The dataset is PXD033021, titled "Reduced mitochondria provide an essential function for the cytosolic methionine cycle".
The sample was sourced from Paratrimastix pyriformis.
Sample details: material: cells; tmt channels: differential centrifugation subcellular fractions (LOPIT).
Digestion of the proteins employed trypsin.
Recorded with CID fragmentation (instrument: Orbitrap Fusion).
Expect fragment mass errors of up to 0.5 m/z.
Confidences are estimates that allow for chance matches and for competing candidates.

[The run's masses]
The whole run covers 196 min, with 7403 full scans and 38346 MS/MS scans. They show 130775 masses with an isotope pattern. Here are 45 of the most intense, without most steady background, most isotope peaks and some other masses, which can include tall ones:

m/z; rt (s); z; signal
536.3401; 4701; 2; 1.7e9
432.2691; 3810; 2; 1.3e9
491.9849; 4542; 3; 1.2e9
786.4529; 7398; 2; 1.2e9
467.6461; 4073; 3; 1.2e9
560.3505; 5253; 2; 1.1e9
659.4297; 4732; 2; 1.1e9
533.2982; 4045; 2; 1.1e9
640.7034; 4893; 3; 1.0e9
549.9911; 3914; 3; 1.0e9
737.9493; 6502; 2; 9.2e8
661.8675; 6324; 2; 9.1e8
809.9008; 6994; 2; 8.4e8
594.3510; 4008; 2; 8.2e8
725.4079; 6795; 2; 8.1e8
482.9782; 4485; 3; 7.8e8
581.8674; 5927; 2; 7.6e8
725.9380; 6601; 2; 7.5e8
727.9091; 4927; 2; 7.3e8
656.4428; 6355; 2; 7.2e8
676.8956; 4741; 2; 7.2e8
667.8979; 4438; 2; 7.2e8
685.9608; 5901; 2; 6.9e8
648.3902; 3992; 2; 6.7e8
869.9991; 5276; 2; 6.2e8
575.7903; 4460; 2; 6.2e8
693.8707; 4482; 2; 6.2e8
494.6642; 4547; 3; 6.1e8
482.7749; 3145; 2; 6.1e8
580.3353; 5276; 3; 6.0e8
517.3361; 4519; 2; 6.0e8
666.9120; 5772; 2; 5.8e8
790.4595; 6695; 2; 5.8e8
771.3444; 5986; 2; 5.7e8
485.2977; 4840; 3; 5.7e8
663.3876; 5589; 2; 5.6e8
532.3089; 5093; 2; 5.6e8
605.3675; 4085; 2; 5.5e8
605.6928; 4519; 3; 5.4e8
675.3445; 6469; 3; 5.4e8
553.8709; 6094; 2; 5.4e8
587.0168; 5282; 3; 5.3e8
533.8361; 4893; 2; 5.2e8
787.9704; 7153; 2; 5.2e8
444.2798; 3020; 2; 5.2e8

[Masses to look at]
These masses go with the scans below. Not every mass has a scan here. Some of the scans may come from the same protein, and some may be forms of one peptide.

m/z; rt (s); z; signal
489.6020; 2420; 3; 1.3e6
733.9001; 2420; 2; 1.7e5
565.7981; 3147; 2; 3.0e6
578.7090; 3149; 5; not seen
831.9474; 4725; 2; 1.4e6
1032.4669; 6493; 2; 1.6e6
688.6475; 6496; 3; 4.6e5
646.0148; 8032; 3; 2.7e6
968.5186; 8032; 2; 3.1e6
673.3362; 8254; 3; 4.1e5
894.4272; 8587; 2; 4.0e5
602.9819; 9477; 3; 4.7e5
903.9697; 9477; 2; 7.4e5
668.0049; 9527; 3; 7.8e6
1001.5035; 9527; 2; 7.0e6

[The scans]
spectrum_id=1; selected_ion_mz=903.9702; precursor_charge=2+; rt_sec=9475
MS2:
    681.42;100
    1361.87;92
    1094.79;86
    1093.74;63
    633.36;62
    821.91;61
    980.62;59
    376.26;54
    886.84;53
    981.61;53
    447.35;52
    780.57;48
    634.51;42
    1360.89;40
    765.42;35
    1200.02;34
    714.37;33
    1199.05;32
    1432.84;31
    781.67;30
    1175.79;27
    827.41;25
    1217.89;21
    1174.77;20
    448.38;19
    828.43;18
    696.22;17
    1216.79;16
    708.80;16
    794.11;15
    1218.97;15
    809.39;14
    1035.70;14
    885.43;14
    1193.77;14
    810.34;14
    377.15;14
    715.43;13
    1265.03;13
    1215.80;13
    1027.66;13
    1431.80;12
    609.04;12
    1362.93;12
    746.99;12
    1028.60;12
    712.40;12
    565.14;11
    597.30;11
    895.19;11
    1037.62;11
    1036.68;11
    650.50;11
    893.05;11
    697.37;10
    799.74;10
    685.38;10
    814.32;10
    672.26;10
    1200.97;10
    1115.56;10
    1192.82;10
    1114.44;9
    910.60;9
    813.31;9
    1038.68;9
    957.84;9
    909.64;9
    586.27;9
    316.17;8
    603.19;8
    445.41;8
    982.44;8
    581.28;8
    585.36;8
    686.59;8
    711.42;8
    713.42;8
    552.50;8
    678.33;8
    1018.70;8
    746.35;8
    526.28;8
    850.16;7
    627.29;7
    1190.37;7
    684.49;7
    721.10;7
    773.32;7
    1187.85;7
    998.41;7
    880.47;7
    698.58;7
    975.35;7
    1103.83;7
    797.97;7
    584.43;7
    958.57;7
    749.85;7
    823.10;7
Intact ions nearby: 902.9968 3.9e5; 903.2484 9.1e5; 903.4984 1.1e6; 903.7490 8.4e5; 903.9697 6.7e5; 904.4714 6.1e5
Peptide candidates: {"EADMPAVLAEFWAK(tmt)": 0.99}
Matched peaks: y_7 (1093.74) | y_3 (633.36) | y_6 (980.62) | y_1 (376.26) | y_2 or b_4 (447.35) | y_4 (780.57) | y_10 (1360.89) | b_7 (714.37) | y_4 M+1 (781.67) | y_8-NH3 (1175.79) | b_8 (827.41) | b_11 or y_8-H2O (1174.77) | b_8-H2O (809.39) | y_1 M+1 (377.15) | b_7 M+1 (715.43) | b_10 (1027.66) | b_13 (1431.80) | b_6-H2O (597.30) | precursor-H2O++ (895.19) | y_8 (1192.82) | y_5 (909.64) | b_3 (316.17) | b_5-H2O (526.28) | b_9-H2O (880.47)

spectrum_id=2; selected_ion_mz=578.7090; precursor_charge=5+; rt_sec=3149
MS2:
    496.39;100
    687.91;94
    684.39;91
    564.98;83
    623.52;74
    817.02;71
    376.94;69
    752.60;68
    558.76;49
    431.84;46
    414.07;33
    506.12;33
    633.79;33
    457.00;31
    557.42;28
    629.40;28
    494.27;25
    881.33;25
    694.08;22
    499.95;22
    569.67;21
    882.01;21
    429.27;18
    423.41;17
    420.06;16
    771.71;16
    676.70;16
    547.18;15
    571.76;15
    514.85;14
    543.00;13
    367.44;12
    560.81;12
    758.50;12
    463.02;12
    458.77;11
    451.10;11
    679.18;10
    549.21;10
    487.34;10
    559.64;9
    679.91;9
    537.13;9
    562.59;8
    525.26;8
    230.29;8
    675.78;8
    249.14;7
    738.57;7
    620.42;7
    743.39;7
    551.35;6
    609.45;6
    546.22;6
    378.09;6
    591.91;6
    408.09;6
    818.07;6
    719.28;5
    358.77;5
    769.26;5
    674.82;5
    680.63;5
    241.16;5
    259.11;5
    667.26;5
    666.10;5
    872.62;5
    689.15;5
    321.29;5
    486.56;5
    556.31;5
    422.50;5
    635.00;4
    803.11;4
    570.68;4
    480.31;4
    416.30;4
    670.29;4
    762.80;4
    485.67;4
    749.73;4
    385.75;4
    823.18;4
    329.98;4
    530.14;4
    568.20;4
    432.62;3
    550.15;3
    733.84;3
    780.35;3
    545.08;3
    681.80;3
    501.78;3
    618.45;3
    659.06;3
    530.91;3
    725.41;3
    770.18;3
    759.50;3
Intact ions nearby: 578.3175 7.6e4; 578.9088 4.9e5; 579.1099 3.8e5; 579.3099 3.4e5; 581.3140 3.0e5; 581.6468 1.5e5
Peptide candidates: {"(tmt)-K(tmt)EEAAEEEEEEHEEK(tmt)K(tmt)": 0.99}
Matched peaks: y_4++ (496.39) | b_8++ (687.91) | y_5++ (564.98) | b_7++ (623.52) | b_10++ (817.02) | b_9++ (752.60) | b_6++ (558.76) | y_3++ (431.84) | y_8+++ (506.12) | b_12+++ (633.79) | b_5++ (494.27) | b_11++ (881.33) | y_7++ (694.08) | b_3++ (423.41) | y_2++ (367.44) | y_8++ (758.50) | b_4++ (458.77) | y_9+++ (549.21)

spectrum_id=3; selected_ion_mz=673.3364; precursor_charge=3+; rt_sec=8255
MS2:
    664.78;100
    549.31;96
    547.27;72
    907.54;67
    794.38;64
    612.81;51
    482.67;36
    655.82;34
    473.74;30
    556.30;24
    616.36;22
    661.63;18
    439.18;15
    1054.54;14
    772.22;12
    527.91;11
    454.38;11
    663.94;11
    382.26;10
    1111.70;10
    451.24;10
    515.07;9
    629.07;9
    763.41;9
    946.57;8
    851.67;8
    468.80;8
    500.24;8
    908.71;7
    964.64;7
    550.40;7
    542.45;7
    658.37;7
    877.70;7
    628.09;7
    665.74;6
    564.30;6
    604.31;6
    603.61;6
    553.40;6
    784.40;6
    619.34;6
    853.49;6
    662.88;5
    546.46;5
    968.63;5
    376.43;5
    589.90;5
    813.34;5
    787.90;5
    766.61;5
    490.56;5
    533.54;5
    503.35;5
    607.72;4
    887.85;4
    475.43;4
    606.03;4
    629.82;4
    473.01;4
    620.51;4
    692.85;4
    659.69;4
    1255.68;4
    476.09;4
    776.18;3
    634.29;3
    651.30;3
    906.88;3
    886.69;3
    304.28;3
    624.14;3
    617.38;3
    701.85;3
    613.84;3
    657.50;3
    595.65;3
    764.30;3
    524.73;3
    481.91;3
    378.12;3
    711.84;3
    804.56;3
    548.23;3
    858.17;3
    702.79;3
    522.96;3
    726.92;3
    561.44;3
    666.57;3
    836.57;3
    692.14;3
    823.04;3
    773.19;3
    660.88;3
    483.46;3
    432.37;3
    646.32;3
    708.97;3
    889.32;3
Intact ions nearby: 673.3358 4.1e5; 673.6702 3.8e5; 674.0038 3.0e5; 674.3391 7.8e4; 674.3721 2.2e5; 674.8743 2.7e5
Peptide candidates: {"(tmt)-AMAIM(ox)NSFIN(deam)DIFER": 0.95}
Matched peaks: b_8-H2O++ or y_4-NH3 (547.27) | y_7 (907.54) | y_6 (794.38) | b_9++ (612.81) | b_7++ (482.67) | b_7-H2O++ (473.74) | b_8++ (556.30) | b_4 (616.36) | b_10-H2O++ (661.63) | b_6++ (439.18) | y_8 (1054.54) | y_8++ (527.91) | y_7++ (454.38) | b_5++ (382.26) | b_8 (1111.70) | y_3 (451.24) | b_5 (763.41) | b_7-H2O (946.57) | y_7 M+1 (908.71) | y_4 (564.30) | b_3 (503.35) | y_10 (1255.68) | b_4 M+1 (617.38) | y_11++ (701.85) | b_5 M+1 (764.30)

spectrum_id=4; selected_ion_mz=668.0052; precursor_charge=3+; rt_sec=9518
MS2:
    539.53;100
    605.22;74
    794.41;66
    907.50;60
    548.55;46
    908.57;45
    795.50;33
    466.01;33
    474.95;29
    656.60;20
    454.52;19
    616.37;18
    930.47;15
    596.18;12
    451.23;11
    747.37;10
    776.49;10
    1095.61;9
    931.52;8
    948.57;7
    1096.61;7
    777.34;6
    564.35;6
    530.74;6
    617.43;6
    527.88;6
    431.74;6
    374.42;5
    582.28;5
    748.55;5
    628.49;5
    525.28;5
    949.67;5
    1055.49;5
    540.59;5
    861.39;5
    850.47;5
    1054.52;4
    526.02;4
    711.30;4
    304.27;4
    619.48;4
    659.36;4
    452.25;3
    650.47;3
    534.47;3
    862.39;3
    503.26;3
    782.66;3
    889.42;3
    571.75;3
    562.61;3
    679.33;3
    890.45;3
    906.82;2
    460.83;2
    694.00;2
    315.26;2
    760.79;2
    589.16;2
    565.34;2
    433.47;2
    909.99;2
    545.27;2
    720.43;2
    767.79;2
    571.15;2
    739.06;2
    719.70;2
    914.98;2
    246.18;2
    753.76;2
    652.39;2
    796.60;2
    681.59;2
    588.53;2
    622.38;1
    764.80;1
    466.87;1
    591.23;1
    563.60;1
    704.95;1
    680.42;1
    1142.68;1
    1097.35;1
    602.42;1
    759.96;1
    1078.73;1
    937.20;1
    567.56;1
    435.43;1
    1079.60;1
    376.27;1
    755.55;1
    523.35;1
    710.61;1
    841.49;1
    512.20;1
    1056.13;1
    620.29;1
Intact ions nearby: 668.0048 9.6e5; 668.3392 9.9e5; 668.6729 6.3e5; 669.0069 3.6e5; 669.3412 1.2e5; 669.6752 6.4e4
Against scan 3, the neutral mass is about 15.99 Da lighter. The peaks in common include that scan's b_4, y_3, y_4, y_6, y_7, y_7++, y_8 and y_8++. Shifted by that mass, divided by the ion's charge: scan 3's b_5 to 747.37, b_7++ to 474.95, b_8 to 1095.61, b_8++ to 548.55, b_9++ to 605.22.
Peptide candidates: {"(tmt)-AMAIMNSFIN(deam)DIFER": 0.95}
Matched peaks: b_8-H2O++ (539.53) | b_9++ (605.22) | y_6 (794.41) | y_7 (907.50) | b_8++ (548.55) | y_6 M+1 (795.50) | b_7-H2O++ (466.01) | b_7++ (474.95) | y_7++ (454.52) | b_4 (616.37) | b_7-H2O (930.47) | b_9-H2O++ (596.18) | y_3 (451.23) | b_5 (747.37) | b_12++ (776.49) | b_8 (1095.61) | b_7 (948.57) | b_8 M+1 (1096.61) | y_4 (564.35) | b_4 M+1 (617.43) | y_8++ (527.88) | b_5 M+1 (748.55) | y_10++ (628.49) | b_7 M+1 (949.67) | b_6 (861.39) | y_8 (1054.52) | y_2 (304.27) | y_3 M+1 (452.25) | b_6 M+1 (862.39) | b_3 (503.26) | y_5 (679.33) | y_11++ (694.00) | y_4 M+1 (565.34) | y_5 M+1 (680.42)

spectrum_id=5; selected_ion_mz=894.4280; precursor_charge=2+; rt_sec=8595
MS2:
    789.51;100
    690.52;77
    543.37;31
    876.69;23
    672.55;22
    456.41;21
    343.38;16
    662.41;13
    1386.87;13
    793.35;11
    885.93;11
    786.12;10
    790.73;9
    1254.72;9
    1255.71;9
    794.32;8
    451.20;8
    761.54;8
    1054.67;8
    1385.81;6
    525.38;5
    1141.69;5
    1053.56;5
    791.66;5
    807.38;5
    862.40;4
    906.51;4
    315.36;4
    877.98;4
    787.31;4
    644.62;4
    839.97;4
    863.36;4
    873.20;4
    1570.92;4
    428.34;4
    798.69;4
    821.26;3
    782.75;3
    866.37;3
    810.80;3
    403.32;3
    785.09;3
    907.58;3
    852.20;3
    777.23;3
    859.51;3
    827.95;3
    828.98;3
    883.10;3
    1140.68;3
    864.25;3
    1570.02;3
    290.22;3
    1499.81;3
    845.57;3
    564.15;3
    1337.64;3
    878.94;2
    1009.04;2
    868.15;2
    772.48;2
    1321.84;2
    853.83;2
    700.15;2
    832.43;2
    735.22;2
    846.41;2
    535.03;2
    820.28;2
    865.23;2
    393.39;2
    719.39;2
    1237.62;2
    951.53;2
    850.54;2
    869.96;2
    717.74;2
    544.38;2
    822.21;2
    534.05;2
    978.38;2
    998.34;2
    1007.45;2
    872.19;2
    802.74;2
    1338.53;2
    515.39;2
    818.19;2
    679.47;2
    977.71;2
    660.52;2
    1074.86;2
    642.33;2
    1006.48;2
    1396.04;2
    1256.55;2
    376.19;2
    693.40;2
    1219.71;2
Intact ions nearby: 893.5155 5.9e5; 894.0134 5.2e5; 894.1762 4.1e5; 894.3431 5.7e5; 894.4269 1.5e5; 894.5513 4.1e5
Peptide candidates: {"AM(ox)AIMNSFINDIFER": 0.90}
Matched peaks: y_5-NH3 (662.41) | y_6 (793.35) | y_10 (1254.72) | y_10 M+1 (1255.71) | y_3 (451.20) | y_11 (1385.81) | y_8 (1053.56) | y_7 (906.51) | b_4 (403.32) | y_7 M+1 (907.58) | y_9 (1140.68) | b_3 (290.22) | y_4 (564.15) | b_12 (1337.64) | b_7 (735.22) | b_12 M+1 (1338.53)

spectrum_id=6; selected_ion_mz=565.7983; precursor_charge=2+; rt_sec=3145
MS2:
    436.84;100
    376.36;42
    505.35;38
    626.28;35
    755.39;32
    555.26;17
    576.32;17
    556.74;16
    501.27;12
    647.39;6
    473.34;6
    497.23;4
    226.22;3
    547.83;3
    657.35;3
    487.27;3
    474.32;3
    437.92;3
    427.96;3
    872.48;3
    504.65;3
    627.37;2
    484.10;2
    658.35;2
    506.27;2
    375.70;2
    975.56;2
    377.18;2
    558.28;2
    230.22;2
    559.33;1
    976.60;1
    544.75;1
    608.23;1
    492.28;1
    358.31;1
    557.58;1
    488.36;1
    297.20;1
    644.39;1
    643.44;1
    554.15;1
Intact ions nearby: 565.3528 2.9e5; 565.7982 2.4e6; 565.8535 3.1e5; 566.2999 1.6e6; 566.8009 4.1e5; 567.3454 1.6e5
Peptide candidates: {"(ac)-SEPQAAEK(tmt)": 0.99}
Matched peaks: y_6++ (436.84) | y_1 (376.36) | y_2 (505.35) | b_6 (626.28) | b_7 (755.39) | b_5 (555.26) | y_3 (576.32) | precursor-H2O++ (556.74) | y_7++ (501.27) | y_4 (647.39) | y_2-H2O (487.27) | y_6 (872.48) | b_6 M+1 (627.37) | b_4 (484.10) | y_2 M+1 (506.27) | y_1 M+1 (377.18)

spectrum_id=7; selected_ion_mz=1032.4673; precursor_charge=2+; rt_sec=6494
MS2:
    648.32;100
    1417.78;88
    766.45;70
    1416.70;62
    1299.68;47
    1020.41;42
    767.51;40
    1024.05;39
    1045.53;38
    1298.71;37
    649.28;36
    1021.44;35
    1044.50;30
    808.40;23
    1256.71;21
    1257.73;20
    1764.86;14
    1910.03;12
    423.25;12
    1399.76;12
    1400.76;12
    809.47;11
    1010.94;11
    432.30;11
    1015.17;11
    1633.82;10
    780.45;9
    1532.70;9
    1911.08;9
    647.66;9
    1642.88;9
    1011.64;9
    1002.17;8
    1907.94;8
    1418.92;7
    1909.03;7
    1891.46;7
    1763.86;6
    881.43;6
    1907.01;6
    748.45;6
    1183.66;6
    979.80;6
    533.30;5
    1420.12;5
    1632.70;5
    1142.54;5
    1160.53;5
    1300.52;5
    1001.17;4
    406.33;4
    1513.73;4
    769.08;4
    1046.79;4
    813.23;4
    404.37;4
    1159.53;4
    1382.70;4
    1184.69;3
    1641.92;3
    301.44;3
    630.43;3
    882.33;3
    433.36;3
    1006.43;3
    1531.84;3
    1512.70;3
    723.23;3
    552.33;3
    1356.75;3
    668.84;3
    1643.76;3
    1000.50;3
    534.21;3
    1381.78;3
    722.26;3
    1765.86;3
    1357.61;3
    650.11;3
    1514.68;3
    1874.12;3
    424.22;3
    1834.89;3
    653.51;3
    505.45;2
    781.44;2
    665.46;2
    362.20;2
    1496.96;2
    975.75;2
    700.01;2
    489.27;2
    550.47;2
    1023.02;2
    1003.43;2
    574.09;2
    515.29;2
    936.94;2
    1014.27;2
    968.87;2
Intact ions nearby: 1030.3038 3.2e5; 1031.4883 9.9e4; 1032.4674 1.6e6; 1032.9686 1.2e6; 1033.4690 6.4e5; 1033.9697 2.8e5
Peptide candidates: {"(tmt)-AMTDC(cam)PDYDTLEFTR": 0.99}
Matched peaks: b_4 (648.32) | y_6 (766.45) | y_11 (1416.70) | b_7 (1020.41) | y_6 M+1 (767.51) | b_9 (1298.71) | b_4 M+1 (649.28) | y_8 (1044.50) | b_5 (808.40) | y_10 (1256.71) | y_10 M+1 (1257.73) | y_3 (423.25) | b_10 or y_11-NH3 (1399.76) | b_5 M+1 (809.47) | b_2 (432.30) | a_5 (780.45) | y_14 (1763.86) | y_7 (881.43) | y_6-H2O (748.45) | b_8 (1183.66) | b_3 (533.30) | y_13 (1632.70) | y_9-NH3 (1142.54) | y_3-NH3 (406.33) | y_12-H2O (1513.73) | a_2 (404.37) | y_9 (1159.53) | b_8 M+1 (1184.69) | b_4-H2O (630.43) | y_7 M+1 (882.33) | b_2 M+1 (433.36) | b_11 (1512.70) | y_4 (552.33) | y_3 M+1 (424.22) | a_3 (505.45) | y_5 (665.46) | b_3-H2O (515.29)

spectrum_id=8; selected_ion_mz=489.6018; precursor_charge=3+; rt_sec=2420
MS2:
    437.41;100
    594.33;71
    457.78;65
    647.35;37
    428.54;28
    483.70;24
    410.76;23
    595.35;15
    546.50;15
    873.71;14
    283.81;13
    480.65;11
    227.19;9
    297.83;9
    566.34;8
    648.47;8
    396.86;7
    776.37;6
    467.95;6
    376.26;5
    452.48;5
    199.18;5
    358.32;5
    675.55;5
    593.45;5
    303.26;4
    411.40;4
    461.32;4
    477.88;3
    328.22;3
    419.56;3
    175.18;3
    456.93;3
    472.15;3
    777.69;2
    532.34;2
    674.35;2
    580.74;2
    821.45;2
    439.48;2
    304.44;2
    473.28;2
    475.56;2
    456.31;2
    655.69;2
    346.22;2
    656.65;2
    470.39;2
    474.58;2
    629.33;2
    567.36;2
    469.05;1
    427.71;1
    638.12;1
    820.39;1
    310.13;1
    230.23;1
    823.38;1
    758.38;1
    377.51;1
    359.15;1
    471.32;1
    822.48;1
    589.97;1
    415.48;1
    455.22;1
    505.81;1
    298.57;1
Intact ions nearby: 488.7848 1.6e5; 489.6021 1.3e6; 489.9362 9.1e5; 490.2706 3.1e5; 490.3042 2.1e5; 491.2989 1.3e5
Peptide candidates: {"(tmt)-QVHPETGISNR": 0.99}
Matched peaks: y_8++ (437.41) | b_3 (594.33) | y_6 (647.35) | y_8-H2O++ (428.54) | precursor-H2O+++ (483.70) | b_5++ (410.76) | b_3 M+1 (595.35) | b_8++ or y_5 (546.50) | y_8 (873.71) | b_3++ (297.83) | a_3 (566.34) | y_6 M+1 (648.47) | y_7 (776.37) | y_3 (376.26) | b_6++ (461.32) | y_1 (175.18)

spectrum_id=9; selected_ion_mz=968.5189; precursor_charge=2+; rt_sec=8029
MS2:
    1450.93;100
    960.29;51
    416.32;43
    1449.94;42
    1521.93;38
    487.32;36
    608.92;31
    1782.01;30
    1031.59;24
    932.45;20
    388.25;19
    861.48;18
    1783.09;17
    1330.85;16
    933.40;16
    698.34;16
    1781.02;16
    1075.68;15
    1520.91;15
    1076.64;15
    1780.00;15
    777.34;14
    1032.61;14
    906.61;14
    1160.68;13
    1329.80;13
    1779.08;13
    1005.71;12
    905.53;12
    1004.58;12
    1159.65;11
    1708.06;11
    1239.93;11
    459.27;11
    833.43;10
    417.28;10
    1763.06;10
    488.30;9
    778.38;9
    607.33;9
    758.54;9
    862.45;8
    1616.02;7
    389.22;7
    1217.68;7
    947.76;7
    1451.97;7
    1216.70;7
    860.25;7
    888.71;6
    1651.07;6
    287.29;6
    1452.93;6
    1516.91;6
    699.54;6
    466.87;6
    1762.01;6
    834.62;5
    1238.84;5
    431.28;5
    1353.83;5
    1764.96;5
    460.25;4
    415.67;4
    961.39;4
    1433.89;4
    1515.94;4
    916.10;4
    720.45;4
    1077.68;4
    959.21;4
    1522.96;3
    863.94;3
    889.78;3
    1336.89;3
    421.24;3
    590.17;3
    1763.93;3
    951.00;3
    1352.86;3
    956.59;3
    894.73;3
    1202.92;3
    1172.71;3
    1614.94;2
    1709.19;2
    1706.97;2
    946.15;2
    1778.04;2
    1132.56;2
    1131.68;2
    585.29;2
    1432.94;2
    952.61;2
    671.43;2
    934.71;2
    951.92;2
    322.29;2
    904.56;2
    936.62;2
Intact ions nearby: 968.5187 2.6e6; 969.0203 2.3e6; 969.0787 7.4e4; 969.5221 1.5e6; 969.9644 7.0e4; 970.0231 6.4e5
Peptide candidates: {"(tmt)-GEAPNYAVQGLWVFR": 0.99}
Matched peaks: b_2 (416.32) | y_12 (1449.94) | b_3 (487.32) | b_8 (1031.59) | b_7 (932.45) | a_2 (388.25) | b_6 (861.48) | b_5 (698.34) | y_9 (1075.68) | y_13 (1520.91) | y_6 (777.34) | b_8 M+1 (1032.61) | b_11 (1329.80) | y_7 (905.53) | y_8 (1004.58) | b_9 (1159.65) | a_3 (459.27) | a_6 (833.43) | b_2 M+1 (417.28) | b_3 M+1 (488.30) | y_6 M+1 (778.38) | y_4 (607.33) | b_6 M+1 (862.45) | b_10 (1216.70) | b_1 (287.29) | b_14 (1762.01) | y_10 (1238.84) | b_12 (1515.94) | y_5 (720.45) | y_3 (421.24) | y_11 (1352.86) | b_13 (1614.94) | a_9 (1131.68) | y_2 (322.29) | a_7 (904.56)

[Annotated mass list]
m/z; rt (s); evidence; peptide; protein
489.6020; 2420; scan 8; (tmt)-QVHPETGISNR; Histone H2B (A0ABQ8UJD0)
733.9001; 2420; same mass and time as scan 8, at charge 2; (tmt)-QVHPETGISNR; Histone H2B (A0ABQ8UJD0)
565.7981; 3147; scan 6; (ac)-SEPQAAEK(tmt); Histone H2B (A0ABQ8UJD0)
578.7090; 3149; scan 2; (tmt)-K(tmt)EEAAEEEEEEHEEK(tmt)K(tmt); DNA helicase (A0ABQ8ULA4)
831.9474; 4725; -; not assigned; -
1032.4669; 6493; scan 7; (tmt)-AMTDC(cam)PDYDTLEFTR; DNA helicase (A0ABQ8ULA4)
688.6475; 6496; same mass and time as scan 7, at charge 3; (tmt)-AMTDC(cam)PDYDTLEFTR; DNA helicase (A0ABQ8ULA4)
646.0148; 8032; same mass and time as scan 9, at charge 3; (tmt)-GEAPNYAVQGLWVFR; DNA helicase (A0ABQ8ULA4)
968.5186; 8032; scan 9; (tmt)-GEAPNYAVQGLWVFR; DNA helicase (A0ABQ8ULA4)
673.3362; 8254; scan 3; (tmt)-AMAIM(ox)NSFIN(deam)DIFER; Histone H2B (A0ABQ8UJD0)
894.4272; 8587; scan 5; AM(ox)AIMNSFINDIFER; Histone H2B (A0ABQ8UJD0)
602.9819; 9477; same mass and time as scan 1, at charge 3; EADMPAVLAEFWAK(tmt); DNA helicase (A0ABQ8ULA4)
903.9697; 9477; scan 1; EADMPAVLAEFWAK(tmt); DNA helicase (A0ABQ8ULA4)
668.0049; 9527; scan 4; (tmt)-AMAIMNSFIN(deam)DIFER; Histone H2B (A0ABQ8UJD0)
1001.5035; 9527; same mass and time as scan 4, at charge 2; (tmt)-AMAIMNSFIN(deam)DIFER; Histone H2B (A0ABQ8UJD0)

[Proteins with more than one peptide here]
- Scans 1, 2, 7 and 9: 4 peptides of DNA helicase (PAPYR_5678, A0ABQ8ULA4). These scans cover residues 1147-1162, 1189-1202, 1256-1270 and 1277-1291 of its 1495 residues.
- Scans 3, 4, 5, 6 and 8: 3 peptides of Histone H2B (PAPYR_3997, A0ABQ8UJD0). These scans cover residues 2-9 and 49-74 of its 127 residues.